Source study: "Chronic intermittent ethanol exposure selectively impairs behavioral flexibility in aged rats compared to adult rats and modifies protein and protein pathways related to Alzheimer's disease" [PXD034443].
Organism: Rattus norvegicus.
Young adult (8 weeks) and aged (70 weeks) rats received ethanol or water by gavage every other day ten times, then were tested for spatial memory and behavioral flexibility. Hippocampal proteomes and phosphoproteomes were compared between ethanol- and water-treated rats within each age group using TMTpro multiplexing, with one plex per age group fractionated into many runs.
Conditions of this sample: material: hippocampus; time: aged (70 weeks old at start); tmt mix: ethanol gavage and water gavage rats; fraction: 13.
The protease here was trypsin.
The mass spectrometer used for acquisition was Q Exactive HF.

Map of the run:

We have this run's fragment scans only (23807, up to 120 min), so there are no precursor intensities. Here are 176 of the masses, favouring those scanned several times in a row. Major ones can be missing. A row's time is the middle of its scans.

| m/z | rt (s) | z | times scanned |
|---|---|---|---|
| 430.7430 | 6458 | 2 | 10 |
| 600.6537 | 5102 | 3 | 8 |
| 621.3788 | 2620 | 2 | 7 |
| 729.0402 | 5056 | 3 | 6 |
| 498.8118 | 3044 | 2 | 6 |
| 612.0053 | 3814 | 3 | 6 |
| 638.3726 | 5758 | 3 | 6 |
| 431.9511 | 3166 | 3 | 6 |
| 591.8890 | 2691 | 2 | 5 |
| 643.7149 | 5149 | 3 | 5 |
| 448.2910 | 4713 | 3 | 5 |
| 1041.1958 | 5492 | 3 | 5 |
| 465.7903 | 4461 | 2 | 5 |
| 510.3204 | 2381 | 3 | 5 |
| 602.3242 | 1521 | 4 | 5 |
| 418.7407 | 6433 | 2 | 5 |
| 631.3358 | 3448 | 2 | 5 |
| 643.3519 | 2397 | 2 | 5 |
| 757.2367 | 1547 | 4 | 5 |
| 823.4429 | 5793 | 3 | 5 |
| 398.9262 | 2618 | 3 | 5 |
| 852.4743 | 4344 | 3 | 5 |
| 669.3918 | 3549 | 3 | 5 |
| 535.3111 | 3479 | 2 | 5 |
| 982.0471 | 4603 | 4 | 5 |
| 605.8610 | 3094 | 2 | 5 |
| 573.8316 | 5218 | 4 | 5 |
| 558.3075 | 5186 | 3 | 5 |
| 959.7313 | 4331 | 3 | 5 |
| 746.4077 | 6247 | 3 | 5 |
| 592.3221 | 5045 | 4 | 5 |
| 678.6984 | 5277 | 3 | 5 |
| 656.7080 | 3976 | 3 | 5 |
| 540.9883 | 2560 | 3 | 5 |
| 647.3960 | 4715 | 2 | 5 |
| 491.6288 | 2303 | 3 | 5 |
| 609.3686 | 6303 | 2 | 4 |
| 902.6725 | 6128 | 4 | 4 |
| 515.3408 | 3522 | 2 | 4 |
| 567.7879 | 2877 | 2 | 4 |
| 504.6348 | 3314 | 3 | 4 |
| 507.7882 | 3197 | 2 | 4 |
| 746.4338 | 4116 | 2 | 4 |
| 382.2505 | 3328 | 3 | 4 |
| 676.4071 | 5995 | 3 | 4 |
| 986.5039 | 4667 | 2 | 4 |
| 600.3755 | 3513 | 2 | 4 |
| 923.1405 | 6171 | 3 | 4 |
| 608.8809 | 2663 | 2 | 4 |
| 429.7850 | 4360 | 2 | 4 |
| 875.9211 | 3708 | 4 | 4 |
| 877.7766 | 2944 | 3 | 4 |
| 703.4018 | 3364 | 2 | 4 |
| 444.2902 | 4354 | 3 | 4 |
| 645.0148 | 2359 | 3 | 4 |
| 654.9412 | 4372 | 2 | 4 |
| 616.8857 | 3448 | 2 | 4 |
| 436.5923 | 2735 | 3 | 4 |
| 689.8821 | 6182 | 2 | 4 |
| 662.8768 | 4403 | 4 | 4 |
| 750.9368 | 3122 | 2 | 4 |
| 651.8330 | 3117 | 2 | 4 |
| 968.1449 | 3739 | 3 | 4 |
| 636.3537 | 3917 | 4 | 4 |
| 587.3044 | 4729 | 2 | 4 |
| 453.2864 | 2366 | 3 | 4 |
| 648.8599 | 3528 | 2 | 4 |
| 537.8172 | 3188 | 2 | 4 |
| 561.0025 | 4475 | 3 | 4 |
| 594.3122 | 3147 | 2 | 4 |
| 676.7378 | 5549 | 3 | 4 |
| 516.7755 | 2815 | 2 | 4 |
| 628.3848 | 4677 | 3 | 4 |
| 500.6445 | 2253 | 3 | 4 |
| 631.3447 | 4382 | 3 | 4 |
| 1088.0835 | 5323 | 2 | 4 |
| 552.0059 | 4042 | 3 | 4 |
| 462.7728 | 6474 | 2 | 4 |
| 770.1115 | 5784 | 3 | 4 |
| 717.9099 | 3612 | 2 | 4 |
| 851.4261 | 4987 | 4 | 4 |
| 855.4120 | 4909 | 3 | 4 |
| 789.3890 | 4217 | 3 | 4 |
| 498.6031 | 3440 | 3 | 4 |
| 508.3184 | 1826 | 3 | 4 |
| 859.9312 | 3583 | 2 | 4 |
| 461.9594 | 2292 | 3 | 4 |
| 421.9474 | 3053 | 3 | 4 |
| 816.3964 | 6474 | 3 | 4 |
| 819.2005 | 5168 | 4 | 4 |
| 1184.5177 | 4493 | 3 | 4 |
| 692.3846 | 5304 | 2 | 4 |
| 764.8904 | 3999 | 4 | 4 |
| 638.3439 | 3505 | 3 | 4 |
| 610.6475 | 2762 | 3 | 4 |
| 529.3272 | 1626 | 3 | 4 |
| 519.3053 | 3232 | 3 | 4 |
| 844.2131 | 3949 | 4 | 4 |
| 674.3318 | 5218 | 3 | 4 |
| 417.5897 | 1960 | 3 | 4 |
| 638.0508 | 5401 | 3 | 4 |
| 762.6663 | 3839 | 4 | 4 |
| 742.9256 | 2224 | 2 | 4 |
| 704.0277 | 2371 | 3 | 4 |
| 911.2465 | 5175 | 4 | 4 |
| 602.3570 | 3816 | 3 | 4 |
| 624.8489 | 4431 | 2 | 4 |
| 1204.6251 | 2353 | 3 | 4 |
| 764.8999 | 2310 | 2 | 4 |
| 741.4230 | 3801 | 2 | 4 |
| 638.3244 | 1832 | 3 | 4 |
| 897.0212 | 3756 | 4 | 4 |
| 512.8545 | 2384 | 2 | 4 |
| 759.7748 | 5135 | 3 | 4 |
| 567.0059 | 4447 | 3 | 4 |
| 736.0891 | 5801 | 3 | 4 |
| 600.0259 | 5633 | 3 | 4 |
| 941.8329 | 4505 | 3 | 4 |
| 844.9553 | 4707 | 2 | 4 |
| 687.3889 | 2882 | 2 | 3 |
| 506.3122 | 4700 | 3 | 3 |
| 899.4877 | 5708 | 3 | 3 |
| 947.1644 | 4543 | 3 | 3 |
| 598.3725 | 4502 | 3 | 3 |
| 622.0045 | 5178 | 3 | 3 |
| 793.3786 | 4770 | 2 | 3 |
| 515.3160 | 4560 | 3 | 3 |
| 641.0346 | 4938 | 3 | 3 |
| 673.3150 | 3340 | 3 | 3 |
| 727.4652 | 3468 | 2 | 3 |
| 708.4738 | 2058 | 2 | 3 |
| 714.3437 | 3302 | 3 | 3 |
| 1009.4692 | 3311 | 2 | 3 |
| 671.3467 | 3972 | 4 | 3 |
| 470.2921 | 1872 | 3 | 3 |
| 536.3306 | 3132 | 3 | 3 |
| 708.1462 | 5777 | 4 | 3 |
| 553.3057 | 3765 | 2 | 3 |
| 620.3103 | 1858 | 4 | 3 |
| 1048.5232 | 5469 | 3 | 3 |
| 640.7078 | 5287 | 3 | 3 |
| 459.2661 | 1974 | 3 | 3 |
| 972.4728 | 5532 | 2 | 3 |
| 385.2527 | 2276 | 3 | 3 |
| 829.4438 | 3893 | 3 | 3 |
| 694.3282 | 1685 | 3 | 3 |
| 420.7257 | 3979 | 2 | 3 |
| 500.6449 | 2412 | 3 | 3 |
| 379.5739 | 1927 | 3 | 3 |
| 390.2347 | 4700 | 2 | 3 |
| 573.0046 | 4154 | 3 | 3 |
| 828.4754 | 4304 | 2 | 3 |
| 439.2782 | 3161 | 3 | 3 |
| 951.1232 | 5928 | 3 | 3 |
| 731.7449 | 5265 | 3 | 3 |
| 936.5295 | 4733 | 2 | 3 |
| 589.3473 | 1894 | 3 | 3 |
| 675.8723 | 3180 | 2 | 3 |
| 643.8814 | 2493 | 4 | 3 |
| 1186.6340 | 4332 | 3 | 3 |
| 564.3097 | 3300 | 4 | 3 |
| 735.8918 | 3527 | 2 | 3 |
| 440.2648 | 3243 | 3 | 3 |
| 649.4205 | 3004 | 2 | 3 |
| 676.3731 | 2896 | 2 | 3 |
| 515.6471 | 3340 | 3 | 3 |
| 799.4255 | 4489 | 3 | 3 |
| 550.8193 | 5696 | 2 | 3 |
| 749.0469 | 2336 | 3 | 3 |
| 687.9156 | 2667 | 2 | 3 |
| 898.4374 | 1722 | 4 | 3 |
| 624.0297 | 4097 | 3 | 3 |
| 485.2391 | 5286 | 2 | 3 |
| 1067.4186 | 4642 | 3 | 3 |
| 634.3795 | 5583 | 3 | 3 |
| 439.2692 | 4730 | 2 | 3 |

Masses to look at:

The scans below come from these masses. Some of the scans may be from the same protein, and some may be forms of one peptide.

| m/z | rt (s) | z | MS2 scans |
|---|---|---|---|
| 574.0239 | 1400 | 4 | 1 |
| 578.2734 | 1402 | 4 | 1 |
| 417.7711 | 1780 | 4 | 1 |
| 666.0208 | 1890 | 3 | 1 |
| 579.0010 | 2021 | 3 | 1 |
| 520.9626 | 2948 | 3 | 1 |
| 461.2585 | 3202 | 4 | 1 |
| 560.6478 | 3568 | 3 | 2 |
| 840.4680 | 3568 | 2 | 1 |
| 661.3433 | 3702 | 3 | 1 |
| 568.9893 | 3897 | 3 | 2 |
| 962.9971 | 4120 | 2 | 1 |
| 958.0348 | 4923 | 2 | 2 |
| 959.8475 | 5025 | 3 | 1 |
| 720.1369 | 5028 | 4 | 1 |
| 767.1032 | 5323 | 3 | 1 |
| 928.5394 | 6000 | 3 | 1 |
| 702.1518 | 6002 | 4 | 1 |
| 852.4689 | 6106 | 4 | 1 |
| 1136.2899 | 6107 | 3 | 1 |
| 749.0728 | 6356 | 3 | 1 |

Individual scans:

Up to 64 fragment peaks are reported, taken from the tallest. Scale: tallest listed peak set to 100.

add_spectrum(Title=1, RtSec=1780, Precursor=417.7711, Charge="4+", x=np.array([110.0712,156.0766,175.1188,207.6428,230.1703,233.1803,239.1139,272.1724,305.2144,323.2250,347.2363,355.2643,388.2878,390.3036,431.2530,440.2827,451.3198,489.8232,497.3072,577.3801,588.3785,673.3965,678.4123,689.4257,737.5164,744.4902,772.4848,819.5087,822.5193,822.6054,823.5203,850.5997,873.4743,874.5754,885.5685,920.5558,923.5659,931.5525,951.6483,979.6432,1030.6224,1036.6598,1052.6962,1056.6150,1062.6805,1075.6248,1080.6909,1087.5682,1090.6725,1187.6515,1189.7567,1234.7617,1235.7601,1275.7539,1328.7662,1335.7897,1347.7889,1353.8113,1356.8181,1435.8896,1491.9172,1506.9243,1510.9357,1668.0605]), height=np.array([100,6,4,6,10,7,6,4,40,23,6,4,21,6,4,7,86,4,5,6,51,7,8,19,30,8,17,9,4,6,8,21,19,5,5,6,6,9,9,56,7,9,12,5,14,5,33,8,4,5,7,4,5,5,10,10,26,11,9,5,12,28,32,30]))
Ranking: no peptide assigned

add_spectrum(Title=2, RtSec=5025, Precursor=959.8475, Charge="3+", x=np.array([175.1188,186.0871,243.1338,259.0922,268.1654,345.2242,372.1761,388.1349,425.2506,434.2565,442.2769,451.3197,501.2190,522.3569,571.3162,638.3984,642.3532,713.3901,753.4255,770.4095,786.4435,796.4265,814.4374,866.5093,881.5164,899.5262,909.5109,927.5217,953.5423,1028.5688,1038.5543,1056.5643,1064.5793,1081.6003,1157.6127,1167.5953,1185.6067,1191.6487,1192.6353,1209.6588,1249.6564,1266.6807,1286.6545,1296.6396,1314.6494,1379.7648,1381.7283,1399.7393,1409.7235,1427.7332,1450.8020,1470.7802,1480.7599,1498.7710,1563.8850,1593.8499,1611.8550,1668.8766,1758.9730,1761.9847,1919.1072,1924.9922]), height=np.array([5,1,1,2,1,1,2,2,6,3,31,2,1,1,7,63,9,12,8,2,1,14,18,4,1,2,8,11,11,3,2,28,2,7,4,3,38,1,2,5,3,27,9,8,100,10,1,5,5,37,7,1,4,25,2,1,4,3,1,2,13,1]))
Ranking: {"[TMTpro]-EHAATLEEELALGQQSLDPVPGLR": 0.99}
Source protein: Protein O-linked-mannose beta-1,4-N-acetylglucosaminyltransferase 2 (Pomgnt2, Q5NDF0)
Fragment ions:
1314.6494  b(9)
638.3984  y(6)
1185.6067  b(8)
1427.7332  b(10)
442.2769  y(4)
1056.5643  b(7)
1266.6807  y(12)
1498.7710  b(11)
814.4374  b(5)
796.4265  b(5)-H2O
713.3901  b(4)
953.5423  y(9)
927.5217  b(6)
1379.7648  y(13)
642.3532  b(3)
1286.6545  b(22)-H2O²⁺
909.5109  b(6)-H2O
753.4255  y(7)
1296.6396  b(9)-H2O
1081.6003  y(10)
571.3162  b(2)
1450.8020  y(14)
425.2506  y(4)-NH3
175.1188  y(1)
1209.6588  y(11)
1399.7393  a(10)
1409.7235  b(10)-H2O
1480.7599  b(11)-H2O
1157.6127  a(8)
1611.8550  b(12)
866.5093  y(8)
1028.5688  a(7)
434.2565  b(1)
1167.5953  b(8)-H2O
1249.6564  y(12)-NH3
1668.8766  b(13)
1064.5793  y(10)-NH3
899.5262  a(6)
259.0922  internal EE
1192.6353  y(11)-NH3
388.1349  internal EEE
372.1761  internal LEE
1563.8850  y(15)
1038.5543  b(7)-H2O
1470.7802  a(11)
1191.6487  y(11)-H2O
268.1654  internal PGL
243.1338  internal LE
186.0871  internal GQ
501.2190  internal LEEE
786.4435  a(5)
1924.9922  b(15)
345.2242  y(3)
1593.8499  b(12)-H2O

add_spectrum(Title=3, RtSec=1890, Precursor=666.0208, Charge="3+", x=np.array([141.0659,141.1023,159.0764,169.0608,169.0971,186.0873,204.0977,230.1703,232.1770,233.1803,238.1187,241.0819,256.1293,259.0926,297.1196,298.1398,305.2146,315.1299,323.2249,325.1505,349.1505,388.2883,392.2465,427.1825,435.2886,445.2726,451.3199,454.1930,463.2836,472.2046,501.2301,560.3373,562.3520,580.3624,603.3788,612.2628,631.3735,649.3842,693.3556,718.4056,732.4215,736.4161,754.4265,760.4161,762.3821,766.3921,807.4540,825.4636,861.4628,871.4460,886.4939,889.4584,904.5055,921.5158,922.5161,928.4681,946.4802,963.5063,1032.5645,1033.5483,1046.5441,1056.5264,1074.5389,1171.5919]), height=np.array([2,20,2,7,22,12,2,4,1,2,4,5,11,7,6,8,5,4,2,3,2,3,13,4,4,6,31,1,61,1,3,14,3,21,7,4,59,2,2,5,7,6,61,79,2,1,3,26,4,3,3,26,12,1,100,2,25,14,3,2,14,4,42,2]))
Ranking: {"[TMTpro]-SAPAEEGQPASSEK[TMTpro]": 0.99}
Source protein: Spermatogenesis associated, serine-rich 2 (Spats2, A0A8I6ANK6)
Fragment ions:
922.5161  y(6)
760.4161  b(5)
463.2836  b(2)
754.4265  y(4)
631.3735  b(4)
1074.5389  b(8)
451.3199  y(1)
889.4584  b(6)
825.4636  y(5)
946.4802  b(7)
169.0971  internal AP
580.3624  y(2)
141.1023  internal AP-CO
560.3373  b(3)
1046.5441  a(8)
392.2465  b(1)
186.0873  internal GQ
904.5055  y(6)-H2O
256.1293  internal PAS
298.1398  internal PAE
732.4215  a(5)
259.0926  internal EE
603.3788  a(4)
297.1196  internal EGQ-H2O
736.4161  y(4)-H2O
445.2726  b(2)-H2O
305.2146  cleaved tag
241.0819  internal EE-H2O
315.1299  internal EGQ
238.1187  internal PAS-H2O
427.1825  internal PAEE
612.2628  internal PAEEGQ
435.2886  a(2)
861.4628  a(6)
1056.5264  b(8)-H2O
1032.5645  y(7)-H2O
871.4460  b(6)-H2O
807.4540  y(5)-H2O
562.3520  y(2)-H2O
1171.5919  b(9)
928.4681  b(7)-H2O
649.3842  y(3)-H2O
159.0764  internal AS
141.0659  internal AS-H2O
1033.5483  y(7)-NH3
472.2046  internal PASSE

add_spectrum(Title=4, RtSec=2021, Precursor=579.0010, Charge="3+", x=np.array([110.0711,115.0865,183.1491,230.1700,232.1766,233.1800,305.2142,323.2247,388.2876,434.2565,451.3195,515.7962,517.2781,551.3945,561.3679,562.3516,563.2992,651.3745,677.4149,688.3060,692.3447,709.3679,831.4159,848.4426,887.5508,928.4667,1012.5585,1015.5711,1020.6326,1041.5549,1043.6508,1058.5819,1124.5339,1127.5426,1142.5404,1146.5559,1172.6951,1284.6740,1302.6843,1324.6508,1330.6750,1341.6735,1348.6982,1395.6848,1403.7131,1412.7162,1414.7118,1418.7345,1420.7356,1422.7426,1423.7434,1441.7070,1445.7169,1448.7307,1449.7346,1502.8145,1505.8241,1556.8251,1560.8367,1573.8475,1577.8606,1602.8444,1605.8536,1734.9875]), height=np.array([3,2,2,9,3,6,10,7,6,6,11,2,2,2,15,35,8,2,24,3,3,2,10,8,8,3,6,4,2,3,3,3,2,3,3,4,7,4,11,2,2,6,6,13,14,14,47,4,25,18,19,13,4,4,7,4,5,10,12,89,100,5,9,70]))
Ranking: {"[TMTpro]-EEERPLPEK[TMTpro]": 0.99}
Source protein: Potassium voltage-gated channel subfamily A member 1 (Kcna1, P10499)
Fragment ions:
1734.9875  precursor
562.3516  y(2)-H2O
677.4149  y(3)
451.3195  y(1)
305.2142  cleaved tag
831.4159  b(4)-NH3
563.2992  b(2)
887.5508  y(5)
848.4426  b(4)
1172.6951  y(7)
434.2565  b(1)
1284.6740  b(8)
928.4667  b(5)-NH3
1041.5549  b(6)-NH3
692.3447  b(3)
1043.6508  y(6)
1058.5819  b(6)
651.3745  y(8)²⁺

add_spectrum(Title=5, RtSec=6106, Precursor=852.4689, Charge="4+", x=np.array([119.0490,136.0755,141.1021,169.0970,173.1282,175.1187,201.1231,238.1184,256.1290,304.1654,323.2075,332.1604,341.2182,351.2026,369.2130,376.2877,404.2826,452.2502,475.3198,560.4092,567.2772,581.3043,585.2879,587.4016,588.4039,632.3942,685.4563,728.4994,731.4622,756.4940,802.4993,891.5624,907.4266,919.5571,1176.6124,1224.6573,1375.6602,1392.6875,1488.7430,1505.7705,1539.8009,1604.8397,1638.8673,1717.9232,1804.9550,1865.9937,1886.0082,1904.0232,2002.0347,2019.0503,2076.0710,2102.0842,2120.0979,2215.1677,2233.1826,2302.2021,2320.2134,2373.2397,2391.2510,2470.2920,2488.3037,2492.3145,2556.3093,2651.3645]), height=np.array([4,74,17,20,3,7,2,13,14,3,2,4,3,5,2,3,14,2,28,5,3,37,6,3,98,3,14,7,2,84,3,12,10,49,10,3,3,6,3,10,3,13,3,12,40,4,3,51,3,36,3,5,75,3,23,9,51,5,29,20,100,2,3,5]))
Ranking: {"[TMTpro]-VALPAYPASLTDVSLVLSELRPNDSGVYR": 0.99}
Source protein: Brevican core protein (Bcan, P55068)
Fragment ions:
2488.3037  y(23)
588.4039  b(3)
756.4940  b(5)
2120.0979  y(19)
136.0755  imm(Y)
2320.2134  y(21)
1904.0232  y(17)
919.5571  b(6)
1804.9550  y(16)
581.3043  y(5)
2019.0503  y(18)
2391.2510  y(22)
475.3198  b(2)
2233.1826  y(20)
169.0970  internal PA
2470.2920  y(23)-H2O
141.1021  internal PA-CO
256.1290  internal PAS
685.4563  b(4)
404.2826  b(1)
1604.8397  y(14)
238.1184  internal PAS-H2O
891.5624  a(6)
1717.9232  y(15)
1505.7705  y(13)
907.4266  y(8)
1176.6124  y(10)
2302.2021  y(21)-H2O
175.1187  y(1)
728.4994  a(5)
1392.6875  y(12)
585.2879  internal PASLTD
2651.3645  y(24)
2102.0842  y(19)-H2O
560.4092  a(3)
2373.2397  y(22)-H2O
332.1604  internal PAY
2002.0347  y(18)-NH3
376.2877  a(1)
1375.6602  y(12)-NH3
1488.7430  y(13)-NH3
1886.0082  y(17)-H2O
173.1282  internal SL-CO
2215.1677  y(20)-H2O
369.2130  internal PASL
201.1231  internal SL

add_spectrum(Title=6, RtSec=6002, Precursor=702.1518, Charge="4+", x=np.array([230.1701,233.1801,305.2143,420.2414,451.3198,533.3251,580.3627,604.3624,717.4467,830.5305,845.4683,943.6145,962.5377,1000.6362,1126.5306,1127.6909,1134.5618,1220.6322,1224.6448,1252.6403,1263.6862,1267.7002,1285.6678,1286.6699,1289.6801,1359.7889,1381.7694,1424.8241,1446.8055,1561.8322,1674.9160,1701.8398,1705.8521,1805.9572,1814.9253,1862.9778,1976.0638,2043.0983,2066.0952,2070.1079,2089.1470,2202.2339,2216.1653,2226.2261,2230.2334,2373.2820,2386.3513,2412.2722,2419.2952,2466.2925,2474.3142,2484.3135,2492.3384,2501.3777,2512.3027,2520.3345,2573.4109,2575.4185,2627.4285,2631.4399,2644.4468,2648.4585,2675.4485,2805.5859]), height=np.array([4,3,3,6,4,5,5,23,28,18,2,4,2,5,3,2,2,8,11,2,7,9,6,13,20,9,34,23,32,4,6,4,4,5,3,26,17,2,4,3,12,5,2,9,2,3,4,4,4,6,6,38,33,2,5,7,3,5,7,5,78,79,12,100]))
Ranking: {"[TMTpro]-DLAILLGMLDPAEK[TMTpro]DEK[TMTpro] with a sodium ion in place of a proton (+21.982 Da) (unlocalised)": 0.90}
Source protein: Peroxiredoxin-6 (Prdx6, O35244)
Fragment ions:
2805.5859  precursor
1381.7694  b(10)
717.4467  b(4)
1862.9778  y(11)
604.3624  b(3)
1424.8241  y(7)
830.5305  b(5)
1976.0638  y(12)
2089.1470  y(13)
2226.2261  b(15)
420.2414  b(1)
1674.9160  y(9)
1000.6362  b(7)
1805.9572  y(10)
533.3251  b(2)
2202.2339  y(14)
580.3627  y(2)
1561.8322  y(8)
943.6145  b(6)
2386.3513  y(16)
451.3198  y(1)
305.2143  cleaved tag
845.4683  internal PAEK[TMTpro]D
1127.6909  y(4)

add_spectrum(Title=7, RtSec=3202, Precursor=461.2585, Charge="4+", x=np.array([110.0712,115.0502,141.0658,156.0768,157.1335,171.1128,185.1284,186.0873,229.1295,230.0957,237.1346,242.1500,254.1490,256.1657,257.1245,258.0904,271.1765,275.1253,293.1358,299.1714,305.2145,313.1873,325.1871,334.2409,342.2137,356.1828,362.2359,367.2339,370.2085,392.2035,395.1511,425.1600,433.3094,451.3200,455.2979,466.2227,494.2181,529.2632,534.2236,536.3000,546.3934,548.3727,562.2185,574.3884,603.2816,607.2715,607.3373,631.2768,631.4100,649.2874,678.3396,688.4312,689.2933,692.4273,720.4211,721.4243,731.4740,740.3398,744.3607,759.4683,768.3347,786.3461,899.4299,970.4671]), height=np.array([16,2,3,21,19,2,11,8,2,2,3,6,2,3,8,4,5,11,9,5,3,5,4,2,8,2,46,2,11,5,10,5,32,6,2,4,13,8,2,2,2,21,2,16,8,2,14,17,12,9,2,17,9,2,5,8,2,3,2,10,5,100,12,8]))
Ranking: {"[TMTpro]-GVLGGALAIPC[Carbamidomethyl]HVHH": 0.99}
Source protein: Brevican core protein (Bcan, P55068)
Fragment ions:
786.3461  y(6)
362.2359  b(1)
433.3094  a(2)
156.0768  y(1)
157.1335  internal AL-CO
688.4312  b(5)
631.2768  internal PC[Carbamidomethyl]HVH
110.0712  imm(H)
574.3884  b(3)
494.2181  internal PC[Carbamidomethyl]HV
899.4299  y(7)
631.4100  b(4)
185.1284  internal AL
275.1253  y(2)-H2O
759.4683  b(6)
395.1511  internal PC[Carbamidomethyl]H
293.1358  y(2)
689.2933  y(5)
186.0873  internal GGA
529.2632  y(4)
970.4671  y(8)
242.1500  internal GAL
299.1714  internal LGGA
392.2035  y(3)
313.1873  internal GALA
258.0904  internal PC[Carbamidomethyl]
256.1657  internal ALA
237.1346  internal HV
305.2145  cleaved tag
731.4740  a(6)
534.2236  internal C[Carbamidomethyl]HVH
334.2409  a(1)
546.3934  a(3)
171.1128  internal LG
115.0502  internal GG
230.0957  internal PC[Carbamidomethyl]-CO

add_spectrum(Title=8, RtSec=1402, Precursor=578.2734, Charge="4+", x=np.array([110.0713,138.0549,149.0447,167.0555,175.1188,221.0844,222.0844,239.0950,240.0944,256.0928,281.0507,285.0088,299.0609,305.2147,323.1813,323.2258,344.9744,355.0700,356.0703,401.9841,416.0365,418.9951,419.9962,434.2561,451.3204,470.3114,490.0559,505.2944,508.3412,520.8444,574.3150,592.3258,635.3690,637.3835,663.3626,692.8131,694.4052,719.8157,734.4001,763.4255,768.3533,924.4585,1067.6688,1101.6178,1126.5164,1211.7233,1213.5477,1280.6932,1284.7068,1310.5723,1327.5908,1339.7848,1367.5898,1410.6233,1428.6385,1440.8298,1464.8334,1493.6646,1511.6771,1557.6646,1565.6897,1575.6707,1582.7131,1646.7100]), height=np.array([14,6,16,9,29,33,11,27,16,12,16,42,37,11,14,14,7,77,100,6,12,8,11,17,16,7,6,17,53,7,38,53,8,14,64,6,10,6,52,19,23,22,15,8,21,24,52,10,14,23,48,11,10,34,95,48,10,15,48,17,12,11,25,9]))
Ranking: {"[TMTpro]-EASAAM[Oxidation]TNSSDRPC[Carbamidomethyl]QAHR with an M+1 precursor": 0.99}
Source protein: Spermatogenesis associated, serine-rich 2 (Spats2, A0A8I6ANK6)
Fragment ions:
1428.6385  y(12)
663.3626  b(4)
592.3258  b(3)
734.4001  b(5)
1213.5477  y(10)
1511.6771  y(13)-CH4SO
1327.5908  y(11)
574.3150  b(3)-H2O
1410.6233  y(12)-H2O
175.1188  y(1)
1582.7131  y(14)-CH4SO
768.3533  y(6)
1310.5723  y(11)-NH3
924.4585  y(7)
1126.5164  y(9)
434.2561  b(1)
1557.6646  y(13)-H2O
505.2944  b(2)
110.0713  imm(H)
305.2147  cleaved tag
1575.6707  y(13)
1646.7100  y(14)
635.3690  a(4)

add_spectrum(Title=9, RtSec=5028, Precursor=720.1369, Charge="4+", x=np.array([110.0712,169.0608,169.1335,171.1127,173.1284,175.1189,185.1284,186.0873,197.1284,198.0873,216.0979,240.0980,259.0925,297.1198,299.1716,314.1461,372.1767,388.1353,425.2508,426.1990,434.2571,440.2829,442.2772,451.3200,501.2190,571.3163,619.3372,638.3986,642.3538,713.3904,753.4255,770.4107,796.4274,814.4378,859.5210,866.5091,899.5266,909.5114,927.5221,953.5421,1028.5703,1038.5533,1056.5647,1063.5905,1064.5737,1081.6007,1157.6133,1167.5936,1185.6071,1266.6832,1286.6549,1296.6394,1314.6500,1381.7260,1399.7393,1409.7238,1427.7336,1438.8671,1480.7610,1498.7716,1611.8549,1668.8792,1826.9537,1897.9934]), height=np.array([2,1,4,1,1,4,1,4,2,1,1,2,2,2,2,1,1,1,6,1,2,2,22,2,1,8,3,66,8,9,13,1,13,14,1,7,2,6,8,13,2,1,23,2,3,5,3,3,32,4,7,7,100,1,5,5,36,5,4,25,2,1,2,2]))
Same neutral mass as scan 2, at another charge and at about the same time. The peaks in common include scan 2's y(1), y(4), y(6), y(7), y(8), y(9), y(10) and y(12).
Ranking: {"[TMTpro]-EHAATLEEELALGQQSLDPVPGLR": 0.99}
Source protein: Protein O-linked-mannose beta-1,4-N-acetylglucosaminyltransferase 2 (Pomgnt2, Q5NDF0)
Fragment ions:
1314.6500  b(9)
638.3986  y(6)
1427.7336  b(10)
1185.6071  b(8)
1498.7716  b(11)
1056.5647  b(7)
442.2772  y(4)
814.4378  b(5)
953.5421  y(9)
753.4255  y(7)
796.4274  b(5)-H2O
713.3904  b(4)
571.3163  b(2)
642.3538  b(3)
927.5221  b(6)
1286.6549  b(22)-H2O²⁺
866.5091  y(8)
1296.6394  b(9)-H2O
425.2508  y(4)-NH3
909.5114  b(6)-H2O
1081.6007  y(10)
1409.7238  b(10)-H2O
1399.7393  a(10)
1480.7610  b(11)-H2O
186.0873  internal GQ
169.1335  internal PV-CO
175.1189  y(1)
1266.6832  y(12)
1064.5737  y(10)-NH3
1157.6133  a(8)
1167.5936  b(8)-H2O
434.2571  b(1)
899.5266  a(6)
1028.5703  a(7)
1611.8549  b(12)
110.0712  imm(H)
259.0925  internal EE
299.1716  internal LGQ
1063.5905  y(10)-H2O
197.1284  internal PV
198.0873  internal QS-H2O
1038.5533  b(7)-H2O
372.1767  internal LEE
388.1353  internal EEE
185.1284  internal LA
314.1461  internal GQQ
1668.8792  b(13)
216.0979  internal QS
501.2190  internal LEEE
171.1127  internal LG

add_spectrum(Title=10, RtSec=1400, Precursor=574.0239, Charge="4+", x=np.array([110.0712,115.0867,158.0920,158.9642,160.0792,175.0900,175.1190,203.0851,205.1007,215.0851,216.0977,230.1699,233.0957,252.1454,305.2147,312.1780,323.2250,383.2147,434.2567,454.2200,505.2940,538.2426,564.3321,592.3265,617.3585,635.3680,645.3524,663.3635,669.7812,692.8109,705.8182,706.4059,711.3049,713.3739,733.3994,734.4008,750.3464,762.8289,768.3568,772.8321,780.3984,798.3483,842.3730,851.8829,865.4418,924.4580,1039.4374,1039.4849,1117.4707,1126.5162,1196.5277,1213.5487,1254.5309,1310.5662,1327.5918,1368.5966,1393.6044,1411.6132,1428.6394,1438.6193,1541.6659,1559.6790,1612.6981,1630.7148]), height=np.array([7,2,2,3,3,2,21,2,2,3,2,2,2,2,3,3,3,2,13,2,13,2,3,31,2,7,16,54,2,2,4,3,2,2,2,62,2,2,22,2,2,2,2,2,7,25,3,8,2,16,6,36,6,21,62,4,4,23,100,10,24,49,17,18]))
Ranking: {"[TMTpro]-EASAAMTNSSDRPC[Carbamidomethyl]QAHR": 0.99}
Source protein: Spermatogenesis associated, serine-rich 2 (Spats2, A0A8I6ANK6)
Fragment ions:
1428.6394  y(12)
734.4008  b(5)
1327.5918  y(11)
663.3635  b(4)
1559.6790  y(13)
1213.5487  y(10)
592.3265  b(3)
924.4580  y(7)
1541.6659  y(13)-H2O
1411.6132  y(12)-NH3
768.3568  y(6)
175.1190  y(1)
1310.5662  y(11)-NH3
1630.7148  y(14)
1612.6981  y(14)-H2O
1126.5162  y(9)
645.3524  b(4)-H2O
434.2567  b(1)
505.2940  b(2)
1039.4849  y(8)
865.4418  b(6)
110.0712  imm(H)
635.3680  a(4)
1196.5277  y(10)-NH3
705.8182  y(12)-H2O²⁺
564.3321  a(3)
706.4059  a(5)
312.1780  y(2)
305.2147  cleaved tag
215.0851  internal MT-H2O
216.0977  internal TN
175.0900  internal AM-CO
205.1007  internal MT-CO
454.2200  y(7)-NH3²⁺
203.0851  internal AM
383.2147  y(3)
233.0957  internal MT
842.3730  y(15)-H2O²⁺
158.0920  y(1)-NH3

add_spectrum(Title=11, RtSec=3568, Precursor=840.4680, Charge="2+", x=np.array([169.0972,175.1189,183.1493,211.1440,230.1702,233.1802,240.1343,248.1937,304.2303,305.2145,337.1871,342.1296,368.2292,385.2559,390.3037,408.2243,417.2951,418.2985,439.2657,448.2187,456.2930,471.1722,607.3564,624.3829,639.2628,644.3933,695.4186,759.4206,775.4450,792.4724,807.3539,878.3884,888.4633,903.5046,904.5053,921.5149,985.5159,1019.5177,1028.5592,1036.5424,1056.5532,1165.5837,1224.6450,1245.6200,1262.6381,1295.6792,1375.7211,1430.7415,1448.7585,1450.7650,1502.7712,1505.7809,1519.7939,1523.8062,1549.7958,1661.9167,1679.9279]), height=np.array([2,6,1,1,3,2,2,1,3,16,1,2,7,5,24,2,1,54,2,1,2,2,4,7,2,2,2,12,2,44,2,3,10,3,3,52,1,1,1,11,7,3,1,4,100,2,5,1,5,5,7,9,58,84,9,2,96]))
Ranking: {"[TMTpro]-LPEDEPAPAAPLR": 0.99}
Source protein: Glutathione hydrolase 7 (Ggt7, Q99MZ4)
Fragment ions:
1262.6381  y(12)
1679.9279  precursor
418.2985  b(1)
921.5149  y(9)
792.4724  y(8)
390.3037  a(1)
305.2145  cleaved tag
759.4206  b(4)
1036.5424  y(10)
888.4633  b(5)
368.2292  y(3)-NH3
624.3829  y(6)
1056.5532  b(7)
175.1189  y(1)
385.2559  y(3)
1245.6200  y(12)-NH3
607.3564  y(6)-NH3
1165.5837  y(11)
903.5046  y(9)-H2O
644.3933  b(3)
456.2930  y(4)
1295.6792  b(10)
471.1722  internal PEDE
342.1296  internal PED
439.2657  y(4)-NH3
639.2628  internal PEDEPA
775.4450  y(8)-NH3
240.1343  internal APA
408.2243  internal PAPAA
169.0972  internal PA
695.4186  y(7)
1019.5177  y(10)-NH3
1224.6450  b(9)
211.1440  internal PL
985.5159  b(6)
1028.5592  a(7)
183.1493  internal PL-CO
337.1871  internal PAPA

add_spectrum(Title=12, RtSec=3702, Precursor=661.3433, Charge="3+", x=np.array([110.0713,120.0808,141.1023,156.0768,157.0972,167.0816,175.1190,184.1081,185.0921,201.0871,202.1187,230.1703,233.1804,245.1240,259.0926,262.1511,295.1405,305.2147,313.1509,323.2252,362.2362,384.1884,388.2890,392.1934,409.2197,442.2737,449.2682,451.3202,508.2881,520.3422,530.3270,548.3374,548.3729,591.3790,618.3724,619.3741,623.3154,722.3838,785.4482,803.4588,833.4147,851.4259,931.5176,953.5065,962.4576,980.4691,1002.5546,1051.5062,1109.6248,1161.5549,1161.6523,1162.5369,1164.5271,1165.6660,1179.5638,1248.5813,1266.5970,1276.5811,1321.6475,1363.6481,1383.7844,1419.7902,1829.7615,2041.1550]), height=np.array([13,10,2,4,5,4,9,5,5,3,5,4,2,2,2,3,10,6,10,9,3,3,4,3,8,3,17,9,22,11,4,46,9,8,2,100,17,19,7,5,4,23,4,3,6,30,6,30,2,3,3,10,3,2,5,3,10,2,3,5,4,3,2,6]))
Ranking: {"[TMTpro]-GSVAPSQAEEVDVFSR": 0.99}
Source protein: RCG55996 (rCG_55996, A6IAZ6)
Fragment ions:
619.3741  b(4)
548.3374  b(3)
1051.5062  y(9)
980.4691  y(8)
851.4259  y(7)
508.2881  y(4)
722.3838  y(6)
449.2682  b(2)
623.3154  y(5)
520.3422  a(3)
120.0808  imm(F)
1266.5970  y(11)
313.1509  internal PSQ
1162.5369  y(10)-NH3
295.1405  internal PSQ-H2O
175.1190  y(1)
409.2197  y(3)
591.3790  a(4)
785.4482  b(6)-H2O
305.2147  cleaved tag
962.4576  y(8)-H2O
1002.5546  b(8)
1179.5638  y(10)
185.0921  internal PS
803.4588  b(6)
157.0972  internal PS-CO
1363.6481  y(12)
931.5176  b(7)
167.0816  internal PS-H2O
833.4147  y(7)-H2O
530.3270  b(3)-H2O
384.1884  internal APSQ
201.0871  internal AE
262.1511  y(2)
392.1934  y(3)-NH3
362.2362  b(1)
1161.5549  y(10)-H2O
1248.5813  y(11)-H2O
259.0926  internal EE
245.1240  y(2)-NH3

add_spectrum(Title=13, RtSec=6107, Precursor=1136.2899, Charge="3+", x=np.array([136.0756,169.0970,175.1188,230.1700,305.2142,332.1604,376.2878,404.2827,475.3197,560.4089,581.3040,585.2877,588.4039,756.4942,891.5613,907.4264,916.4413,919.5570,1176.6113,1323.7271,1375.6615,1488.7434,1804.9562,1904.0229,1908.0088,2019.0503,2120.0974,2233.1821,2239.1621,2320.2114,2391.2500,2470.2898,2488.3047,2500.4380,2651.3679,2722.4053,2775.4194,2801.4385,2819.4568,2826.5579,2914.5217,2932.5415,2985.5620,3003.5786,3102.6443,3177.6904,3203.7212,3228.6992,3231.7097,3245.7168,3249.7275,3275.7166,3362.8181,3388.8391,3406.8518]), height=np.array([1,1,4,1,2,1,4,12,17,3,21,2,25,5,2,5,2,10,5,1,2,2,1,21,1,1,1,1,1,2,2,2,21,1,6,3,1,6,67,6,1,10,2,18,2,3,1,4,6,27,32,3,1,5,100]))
Same neutral mass as scan 5, at another charge and at about the same time. The peaks in common include scan 5's y(17), y(18), y(19), y(20), y(21), y(22), y(23) and y(24).
Ranking: {"[TMTpro]-VALPAYPASLTDVSLVLSELRPNDSGVYR": 0.99}
Source protein: Brevican core protein (Bcan, P55068)
Fragment ions:
3406.8518  precursor
2819.4568  y(26)
588.4039  b(3)
581.3040  y(5)
2488.3047  y(23)
1904.0229  y(17)
3003.5786  y(28)
475.3197  b(2)
404.2827  b(1)
919.5570  b(6)
2932.5415  y(27)
2801.4385  y(26)-H2O
2651.3679  y(24)
2826.5579  b(24)
756.4942  b(5)
907.4264  y(8)
1176.6113  y(10)
376.2878  a(1)
175.1188  y(1)
560.4089  a(3)
2722.4053  y(25)
305.2142  cleaved tag
1488.7434  y(13)-NH3
2320.2114  y(21)
2470.2898  y(23)-H2O
891.5613  a(6)
1375.6615  y(12)-NH3
2985.5620  y(28)-H2O
585.2877  internal PASLTD
2391.2500  y(22)
136.0756  imm(Y)
2019.0503  y(18)
1804.9562  y(16)
169.0970  internal PA
2233.1821  y(20)
2120.0974  y(19)
332.1604  internal PAY
2500.4380  b(21)
2914.5217  y(27)-H2O

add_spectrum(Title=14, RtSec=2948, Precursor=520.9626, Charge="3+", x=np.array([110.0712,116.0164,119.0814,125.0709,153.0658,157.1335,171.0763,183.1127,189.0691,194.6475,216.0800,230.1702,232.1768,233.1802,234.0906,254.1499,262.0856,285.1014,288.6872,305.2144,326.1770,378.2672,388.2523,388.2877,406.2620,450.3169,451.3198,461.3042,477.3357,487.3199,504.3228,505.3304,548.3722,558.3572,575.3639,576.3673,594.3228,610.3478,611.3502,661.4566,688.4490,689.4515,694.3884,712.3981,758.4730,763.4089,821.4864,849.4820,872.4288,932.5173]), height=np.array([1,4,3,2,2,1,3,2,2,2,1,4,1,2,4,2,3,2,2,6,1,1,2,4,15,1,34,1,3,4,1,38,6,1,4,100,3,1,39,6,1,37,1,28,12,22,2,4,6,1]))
Ranking: {"[TMTpro]-TVALC[Carbamidomethyl]TC[Carbamidomethyl]K[TMTpro]": 0.99}
Source protein: RCG33529, isoform CRA_c (rCG_33529, A6HIL3)
Fragment ions:
576.3673  b(3)
611.3502  y(2)
505.3304  b(2)
689.4515  b(4)
451.3198  y(1)
712.3981  y(3)
406.2620  b(1)
548.3722  a(3)
305.2144  cleaved tag
661.4566  a(4)
872.4288  y(4)
849.4820  b(5)
487.3199  b(2)-H2O
234.0906  internal C[Carbamidomethyl]T-CO
262.0856  internal C[Carbamidomethyl]T
594.3228  y(2)-NH3
477.3357  a(2)
821.4864  a(5)
694.3884  y(3)-H2O
378.2672  a(1)
558.3572  b(3)-H2O
932.5173  b(6)-H2O

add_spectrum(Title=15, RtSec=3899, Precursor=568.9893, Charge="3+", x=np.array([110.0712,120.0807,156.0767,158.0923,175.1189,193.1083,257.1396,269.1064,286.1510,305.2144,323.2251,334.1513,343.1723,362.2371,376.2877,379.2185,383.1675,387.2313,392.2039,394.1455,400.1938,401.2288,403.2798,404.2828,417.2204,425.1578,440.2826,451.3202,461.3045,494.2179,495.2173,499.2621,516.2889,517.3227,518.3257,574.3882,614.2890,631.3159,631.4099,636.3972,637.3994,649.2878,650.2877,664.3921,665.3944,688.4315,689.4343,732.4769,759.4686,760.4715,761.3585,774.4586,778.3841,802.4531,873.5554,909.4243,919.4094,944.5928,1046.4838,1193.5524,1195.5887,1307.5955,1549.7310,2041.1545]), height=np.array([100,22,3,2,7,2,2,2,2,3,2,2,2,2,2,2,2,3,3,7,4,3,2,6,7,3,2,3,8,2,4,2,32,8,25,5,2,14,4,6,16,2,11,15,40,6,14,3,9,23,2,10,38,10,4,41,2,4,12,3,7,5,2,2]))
Compared with scan 7, the neutral mass is about 137.06 Da lighter. Recurring here: that scan's b(1), b(3), b(4), b(5), b(6) and y(1). Shifted by that mass: that scan's y(4) to 392.2039 (y(3) here), y(6) to 649.2878 (y(5) here).
Ranking: {"[TMTpro]-GVLGGALAIPC[Carbamidomethyl]HVH": 0.90}
Source protein: Brevican core protein (Bcan, P55068)
Fragment ions:
110.0712  imm(H)
759.4686  b(6)
461.3045  b(2)
688.4315  b(5)
574.3882  b(3)
631.4099  b(4)
156.0767  y(1)
305.2144  cleaved tag
392.2039  y(3)
649.2878  y(5)
494.2179  internal PC[Carbamidomethyl]HV
362.2371  b(1)

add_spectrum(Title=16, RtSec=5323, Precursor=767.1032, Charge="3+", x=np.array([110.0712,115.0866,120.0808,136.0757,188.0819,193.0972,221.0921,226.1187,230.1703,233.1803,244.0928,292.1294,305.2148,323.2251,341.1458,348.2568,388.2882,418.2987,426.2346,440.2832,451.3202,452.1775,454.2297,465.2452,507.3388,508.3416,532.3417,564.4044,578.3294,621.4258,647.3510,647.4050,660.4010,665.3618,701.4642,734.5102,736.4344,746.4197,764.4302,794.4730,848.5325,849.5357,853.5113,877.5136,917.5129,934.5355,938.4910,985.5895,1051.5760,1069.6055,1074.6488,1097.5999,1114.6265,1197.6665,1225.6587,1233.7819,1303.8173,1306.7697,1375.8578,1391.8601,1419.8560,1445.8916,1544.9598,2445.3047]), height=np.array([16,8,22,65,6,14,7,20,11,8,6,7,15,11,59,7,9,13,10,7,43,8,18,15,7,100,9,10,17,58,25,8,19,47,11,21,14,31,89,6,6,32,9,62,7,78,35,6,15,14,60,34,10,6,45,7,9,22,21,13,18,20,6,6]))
Ranking: {"[TMTpro]-C[Carbamidomethyl]ISVIGYQPQDLLGK[TMTpro]": 0.99}
Source protein: Aryl hydrocarbon receptor nuclear translocator 2 (Arnt2, Q78E60)
Fragment ions:
508.3416  y(2)
764.4302  b(4)
934.5355  b(6)
136.0757  imm(Y)
877.5136  b(5)
1074.6488  y(7)
341.1458  internal PQD
621.4258  y(3)
665.3618  b(3)
1225.6587  b(8)
451.3202  y(1)
1097.5999  b(7)
849.5357  y(5)
746.4197  b(4)-H2O
647.3510  b(3)-H2O
734.5102  y(4)
226.1187  internal QP
454.2297  internal PQDL
578.3294  b(2)
305.2148  cleaved tag
465.2452  b(1)
1069.6055  a(7)
193.0972  internal GY-CO
736.4344  a(4)
292.1294  internal YQ
221.0921  internal GY
244.0928  internal QD
1197.6665  a(8)

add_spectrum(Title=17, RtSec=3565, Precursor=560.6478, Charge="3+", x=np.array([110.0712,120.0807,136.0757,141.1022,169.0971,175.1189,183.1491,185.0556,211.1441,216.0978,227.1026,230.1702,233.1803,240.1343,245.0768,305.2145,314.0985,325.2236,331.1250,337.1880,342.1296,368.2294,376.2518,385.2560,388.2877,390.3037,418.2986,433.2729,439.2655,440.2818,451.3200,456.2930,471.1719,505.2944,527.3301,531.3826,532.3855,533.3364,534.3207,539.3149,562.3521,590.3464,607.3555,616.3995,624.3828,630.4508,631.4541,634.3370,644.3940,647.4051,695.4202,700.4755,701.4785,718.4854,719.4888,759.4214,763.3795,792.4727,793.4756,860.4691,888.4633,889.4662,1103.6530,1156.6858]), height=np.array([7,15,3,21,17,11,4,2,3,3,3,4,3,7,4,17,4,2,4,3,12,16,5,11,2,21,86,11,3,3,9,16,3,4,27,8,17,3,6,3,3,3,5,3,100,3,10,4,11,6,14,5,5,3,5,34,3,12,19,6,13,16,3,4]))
The same neutral mass as scan 11, at another charge and at about the same time. Shared peaks include that scan's b(4), b(5), y(1), y(3), y(4), y(6), y(7) and y(8).
Ranking: {"[TMTpro]-LPEDEPAPAAPLR": 0.99}
Source protein: Glutathione hydrolase 7 (Ggt7, Q99MZ4)
Fragment ions:
624.3828  y(6)
418.2986  b(1)
759.4214  b(4)
527.3301  y(5)
141.1022  internal PA-CO
390.3037  a(1)
169.0971  internal PA
305.2145  cleaved tag
368.2294  y(3)-NH3
456.2930  y(4)
695.4202  y(7)
888.4633  b(5)
342.1296  internal PED
792.4727  y(8)
175.1189  y(1)
385.2560  y(3)
644.3940  b(3)
240.1343  internal APA
860.4691  a(5)
607.3555  y(6)-NH3
183.1491  internal PL-CO
245.0768  internal ED
227.1026  internal PE
211.1441  internal PL
439.2655  y(4)-NH3
471.1719  internal PEDE
337.1880  internal PAPA
616.3995  a(3)

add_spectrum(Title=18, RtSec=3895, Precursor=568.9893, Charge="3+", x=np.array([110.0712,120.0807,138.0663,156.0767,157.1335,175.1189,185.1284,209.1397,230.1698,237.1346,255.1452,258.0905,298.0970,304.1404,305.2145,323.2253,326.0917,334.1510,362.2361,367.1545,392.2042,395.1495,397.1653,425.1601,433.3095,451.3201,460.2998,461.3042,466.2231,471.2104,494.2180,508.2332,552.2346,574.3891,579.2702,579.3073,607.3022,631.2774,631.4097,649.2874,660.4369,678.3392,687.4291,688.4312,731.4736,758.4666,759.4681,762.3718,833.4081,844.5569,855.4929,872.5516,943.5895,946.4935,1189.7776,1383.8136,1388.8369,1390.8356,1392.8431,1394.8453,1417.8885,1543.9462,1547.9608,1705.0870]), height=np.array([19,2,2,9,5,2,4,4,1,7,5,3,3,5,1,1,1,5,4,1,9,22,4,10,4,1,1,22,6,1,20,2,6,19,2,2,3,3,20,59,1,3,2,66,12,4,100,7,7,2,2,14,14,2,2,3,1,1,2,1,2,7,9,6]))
The same precursor as scan 15 and at about the same time. Recurring here: scan 15's b(2), b(3), b(4), b(5), b(6), y(1), y(3) and y(5).
Ranking: {"[TMTpro]-GVLGGALAIPC[Carbamidomethyl]HVH": 0.99}
Source protein: Brevican core protein (Bcan, P55068)
Fragment ions:
759.4681  b(6)
688.4312  b(5)
649.2874  y(5)
395.1495  internal PC[Carbamidomethyl]H
461.3042  b(2)
631.4097  b(4)
494.2180  internal PC[Carbamidomethyl]HV
110.0712  imm(H)
574.3891  b(3)
943.5895  b(8)
872.5516  b(7)
731.4736  a(6)
156.0767  y(1)
392.2042  y(3)
237.1346  y(2)-H2O
833.4081  y(7)
762.3718  y(6)
552.2346  y(4)
255.1452  y(2)
157.1335  internal AL-CO
362.2361  b(1)
397.1653  internal C[Carbamidomethyl]HV
433.3095  a(2)
185.1284  internal AL
258.0905  internal PC[Carbamidomethyl]
298.0970  internal C[Carbamidomethyl]H
844.5569  a(7)
946.4935  y(8)
508.2332  internal IPC[Carbamidomethyl]H
138.0663  y(1)-H2O
305.2145  cleaved tag
660.4369  a(5)

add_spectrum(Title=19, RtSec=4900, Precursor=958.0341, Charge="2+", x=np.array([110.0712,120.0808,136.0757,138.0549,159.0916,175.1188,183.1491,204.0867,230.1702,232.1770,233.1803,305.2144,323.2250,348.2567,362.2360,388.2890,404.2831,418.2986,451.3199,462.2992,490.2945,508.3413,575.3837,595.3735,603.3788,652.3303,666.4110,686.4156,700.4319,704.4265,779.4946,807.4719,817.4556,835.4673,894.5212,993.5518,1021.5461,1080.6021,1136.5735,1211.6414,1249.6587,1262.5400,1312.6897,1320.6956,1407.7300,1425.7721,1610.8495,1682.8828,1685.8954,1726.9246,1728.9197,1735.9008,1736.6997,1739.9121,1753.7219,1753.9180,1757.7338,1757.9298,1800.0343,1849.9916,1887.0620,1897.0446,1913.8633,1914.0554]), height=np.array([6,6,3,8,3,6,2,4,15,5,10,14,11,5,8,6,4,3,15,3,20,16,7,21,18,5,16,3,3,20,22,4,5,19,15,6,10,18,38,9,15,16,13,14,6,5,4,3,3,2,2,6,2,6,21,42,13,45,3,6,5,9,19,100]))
Ranking: {"[TMTpro]-GQITMWDLASGK[TMTpro]": 0.99}
Source protein: VPS8 subunit of CORVET complex (Vps8, A0A8I5XWN5)
Fragment ions:
1136.5735  b(7)
779.4946  y(5)
595.3735  y(3)
490.2945  b(2)
704.4265  b(4)
835.4673  b(5)
1080.6021  y(7)
603.3788  b(3)
666.4110  y(4)
508.3413  y(2)
894.5212  y(6)
1249.6587  b(8)
451.3199  y(1)
1320.6956  b(9)
305.2144  cleaved tag
1312.6897  y(9)
1021.5461  b(6)
1211.6414  y(8)
362.2360  b(1)
575.3837  a(3)
1407.7300  b(10)
993.5518  a(6)
817.4556  b(5)-H2O
1425.7721  y(10)
807.4719  a(5)
159.0916  imm(W)
686.4156  b(4)-H2O
462.2992  a(2)

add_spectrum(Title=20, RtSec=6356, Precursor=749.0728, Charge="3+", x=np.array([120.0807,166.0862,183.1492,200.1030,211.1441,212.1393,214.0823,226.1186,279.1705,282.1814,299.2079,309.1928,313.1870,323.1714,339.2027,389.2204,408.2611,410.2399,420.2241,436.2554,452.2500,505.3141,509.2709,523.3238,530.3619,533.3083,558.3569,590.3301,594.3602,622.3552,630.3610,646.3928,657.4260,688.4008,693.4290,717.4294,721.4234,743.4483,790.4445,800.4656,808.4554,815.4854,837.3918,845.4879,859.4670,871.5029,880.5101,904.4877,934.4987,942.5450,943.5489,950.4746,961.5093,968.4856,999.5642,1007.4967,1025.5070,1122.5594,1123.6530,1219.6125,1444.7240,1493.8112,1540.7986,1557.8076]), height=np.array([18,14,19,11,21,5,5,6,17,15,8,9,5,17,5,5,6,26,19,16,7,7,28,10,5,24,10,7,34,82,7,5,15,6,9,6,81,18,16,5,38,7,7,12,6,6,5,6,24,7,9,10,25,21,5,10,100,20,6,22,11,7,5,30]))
Ranking: {"[TMTpro]-M[Oxidation]GLVSC[Carbamidomethyl]GPPPQLPLAQIF": 0.99}
Source protein: Brevican core protein (Bcan, P55068)
Fragment ions:
1025.5070  b(7)
622.3552  b(3)
721.4234  b(4)
808.4554  b(5)
594.3602  a(3)
1557.8076  b(12)
509.2709  b(2)
410.2399  internal PLAQ
961.5093  b(7)-CH4SO
533.3083  internal PPPQL
1219.6125  b(9)
211.1441  internal LP
968.4856  b(6)
1122.5594  b(8)
183.1492  internal LP-CO
420.2241  internal PPPQ
120.0807  imm(F)
279.1705  y(2)
323.1714  internal PPQ
436.2554  internal PPQL
790.4445  b(5)-H2O
282.1814  internal PLA
657.4260  b(4)-CH4SO
166.0862  y(1)
200.1030  internal AQ
1444.7240  b(11)
1007.4967  b(7)-H2O
950.4746  b(6)-H2O
558.3569  b(3)-CH4SO
523.3238  internal PLAQI
693.4290  a(4)
452.2500  b(1)
1493.8112  b(12)-CH4SO
630.3610  internal PPPQLP
904.4877  b(6)-CH4SO
1123.6530  y(10)
226.1186  internal PQ
688.4008  y(6)
646.3928  internal PPQLPL
313.1870  internal LAQ
389.2204  y(3)-H2O
339.2027  internal PQL

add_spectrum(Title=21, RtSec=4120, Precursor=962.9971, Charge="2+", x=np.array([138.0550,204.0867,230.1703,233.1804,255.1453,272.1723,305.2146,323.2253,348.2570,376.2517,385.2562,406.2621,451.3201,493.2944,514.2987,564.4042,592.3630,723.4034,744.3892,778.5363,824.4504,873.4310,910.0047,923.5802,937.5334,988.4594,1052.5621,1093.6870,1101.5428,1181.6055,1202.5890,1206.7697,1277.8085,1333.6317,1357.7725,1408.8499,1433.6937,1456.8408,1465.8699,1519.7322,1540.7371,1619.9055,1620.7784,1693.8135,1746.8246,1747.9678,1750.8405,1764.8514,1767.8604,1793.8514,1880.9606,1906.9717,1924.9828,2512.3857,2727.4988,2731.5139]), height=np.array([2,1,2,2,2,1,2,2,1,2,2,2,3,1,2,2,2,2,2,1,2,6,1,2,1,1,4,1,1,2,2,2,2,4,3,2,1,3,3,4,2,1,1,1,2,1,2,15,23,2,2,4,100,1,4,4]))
Ranking: {"[TMTpro]-TSVMTLDETEELPR": 0.99}
Source protein: Nuclear pore complex protein Nup107 (Nup107, P52590)
Fragment ions:
1924.9828  precursor
873.4310  y(7)
1519.7322  y(13)
1333.6317  y(11)
1052.5621  b(7)
1202.5890  y(10)
406.2621  b(1)
723.4034  b(4)
385.2562  y(3)
305.2146  cleaved tag
592.3630  b(3)
744.3892  y(6)
514.2987  y(4)
824.4504  b(5)
255.1453  y(2)-NH3
1540.7371  b(11)
1181.6055  b(8)
272.1723  y(2)
493.2944  b(2)
988.4594  y(8)
937.5334  b(6)
1101.5428  y(9)

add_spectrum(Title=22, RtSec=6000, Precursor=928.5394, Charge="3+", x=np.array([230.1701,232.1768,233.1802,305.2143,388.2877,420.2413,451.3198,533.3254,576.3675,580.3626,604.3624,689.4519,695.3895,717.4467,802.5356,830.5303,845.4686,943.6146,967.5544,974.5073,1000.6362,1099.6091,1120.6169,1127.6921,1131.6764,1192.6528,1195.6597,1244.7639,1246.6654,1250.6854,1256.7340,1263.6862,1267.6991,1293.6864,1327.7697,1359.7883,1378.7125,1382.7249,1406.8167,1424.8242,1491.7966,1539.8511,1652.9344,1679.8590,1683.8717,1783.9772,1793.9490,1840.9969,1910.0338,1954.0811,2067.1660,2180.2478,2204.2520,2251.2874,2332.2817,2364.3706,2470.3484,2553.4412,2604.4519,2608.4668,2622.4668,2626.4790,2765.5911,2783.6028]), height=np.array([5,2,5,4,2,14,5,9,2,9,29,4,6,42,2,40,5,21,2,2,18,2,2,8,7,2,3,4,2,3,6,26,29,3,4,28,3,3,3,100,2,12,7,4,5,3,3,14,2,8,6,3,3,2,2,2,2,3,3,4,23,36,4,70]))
Relative to scan 6, the neutral mass is about 21.98 Da lighter. The peaks in common include scan 6's b(4), b(5), b(6), b(7), y(1), y(2), y(4) and y(7). Shifted by that mass: scan 6's b(10) to 1359.7883, b(15) to 2204.2520, y(8) to 1539.8511, y(9) to 1652.9344, y(10) to 1783.9772.
Ranking: {"[TMTpro]-DLAILLGMLDPAEK[TMTpro]DEK[TMTpro]": 0.99}
Source protein: Peroxiredoxin-6 (Prdx6, O35244)
Fragment ions:
1424.8242  y(7)
2783.6028  precursor
717.4467  b(4)
830.5303  b(5)
604.3624  b(3)
1359.7883  b(10)
943.6146  b(6)
1000.6362  b(7)
420.2413  b(1)
1840.9969  y(11)
1539.8511  y(8)
533.3254  b(2)
580.3626  y(2)
1954.0811  y(12)
1127.6921  y(4)
1131.6764  b(8)
1652.9344  y(9)
2067.1660  y(13)
1256.7340  y(5)
695.3895  y(3)
451.3198  y(1)
845.4686  internal PAEK[TMTpro]D
1244.7639  b(9)
305.2143  cleaved tag
1327.7697  y(6)
689.4519  a(4)
2204.2520  b(15)
1783.9772  y(10)
2180.2478  y(14)
1406.8167  y(7)-H2O
802.5356  a(5)
974.5073  internal PAEK[TMTpro]DE
576.3675  a(3)
2364.3706  y(16)
2251.2874  y(15)

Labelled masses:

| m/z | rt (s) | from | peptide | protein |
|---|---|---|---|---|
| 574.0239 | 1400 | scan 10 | [TMTpro]-EASAAMTNSSDRPC[Carbamidomethyl]QAHR | Spats2 |
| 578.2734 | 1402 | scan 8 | [TMTpro]-EASAAM[Oxidation]TNSSDRPC[Carbamidomethyl]QAHR with an M+1 precursor | Spats2 |
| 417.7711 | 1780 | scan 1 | unknown | - |
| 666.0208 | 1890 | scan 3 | [TMTpro]-SAPAEEGQPASSEK[TMTpro] | Spats2 |
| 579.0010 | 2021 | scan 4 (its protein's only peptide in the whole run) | [TMTpro]-EEERPLPEK[TMTpro] | Kcna1 (rests on one peptide) |
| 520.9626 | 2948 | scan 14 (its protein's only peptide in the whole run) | [TMTpro]-TVALC[Carbamidomethyl]TC[Carbamidomethyl]K[TMTpro] | RCG33529, isoform CRA_c (A6HIL3) (rests on one peptide) |
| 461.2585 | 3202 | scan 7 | [TMTpro]-GVLGGALAIPC[Carbamidomethyl]HVHH | Bcan |
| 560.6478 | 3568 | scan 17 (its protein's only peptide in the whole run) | [TMTpro]-LPEDEPAPAAPLR | Ggt7 (rests on one peptide) |
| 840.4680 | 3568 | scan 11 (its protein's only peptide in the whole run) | [TMTpro]-LPEDEPAPAAPLR | Ggt7 (rests on one peptide) |
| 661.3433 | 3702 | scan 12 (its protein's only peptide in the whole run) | [TMTpro]-GSVAPSQAEEVDVFSR | RCG55996 (A6IAZ6) (rests on one peptide) |
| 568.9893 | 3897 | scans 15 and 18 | [TMTpro]-GVLGGALAIPC[Carbamidomethyl]HVH | Bcan |
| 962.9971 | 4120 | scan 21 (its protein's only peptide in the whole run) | [TMTpro]-TSVMTLDETEELPR | Nup107 (rests on one peptide) |
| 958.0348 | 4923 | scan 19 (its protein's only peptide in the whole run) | [TMTpro]-GQITMWDLASGK[TMTpro] | Vps8 (rests on one peptide) |
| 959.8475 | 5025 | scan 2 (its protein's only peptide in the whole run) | [TMTpro]-EHAATLEEELALGQQSLDPVPGLR | Pomgnt2 (rests on one peptide) |
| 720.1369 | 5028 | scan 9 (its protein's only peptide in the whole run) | [TMTpro]-EHAATLEEELALGQQSLDPVPGLR | Pomgnt2 (rests on one peptide) |
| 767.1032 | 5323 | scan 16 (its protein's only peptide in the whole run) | [TMTpro]-C[Carbamidomethyl]ISVIGYQPQDLLGK[TMTpro] | Arnt2 (rests on one peptide) |
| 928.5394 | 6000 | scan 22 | [TMTpro]-DLAILLGMLDPAEK[TMTpro]DEK[TMTpro] | Prdx6 |
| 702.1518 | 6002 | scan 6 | [TMTpro]-DLAILLGMLDPAEK[TMTpro]DEK[TMTpro] and a sodium ion in place of a proton (+21.982 Da), position not fixed by the fragments | Prdx6 |
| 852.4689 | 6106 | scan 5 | [TMTpro]-VALPAYPASLTDVSLVLSELRPNDSGVYR | Bcan |
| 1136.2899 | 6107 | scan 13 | [TMTpro]-VALPAYPASLTDVSLVLSELRPNDSGVYR | Bcan |
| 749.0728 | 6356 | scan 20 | [TMTpro]-M[Oxidation]GLVSC[Carbamidomethyl]GPPPQLPLAQIF | Bcan |

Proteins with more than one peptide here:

- Scans 3, 8 and 10: 2 peptides of Spermatogenesis associated, serine-rich 2 (Spats2, A0A8I6ANK6). These scans cover residues 132-145 and 449-466 of its 570 residues.
- Scans 5, 7, 13, 15, 18 and 20: 4 peptides of Brevican core protein (Bcan, P55068). These scans cover residues 46-60, 107-135 and 786-803 of its 883 residues.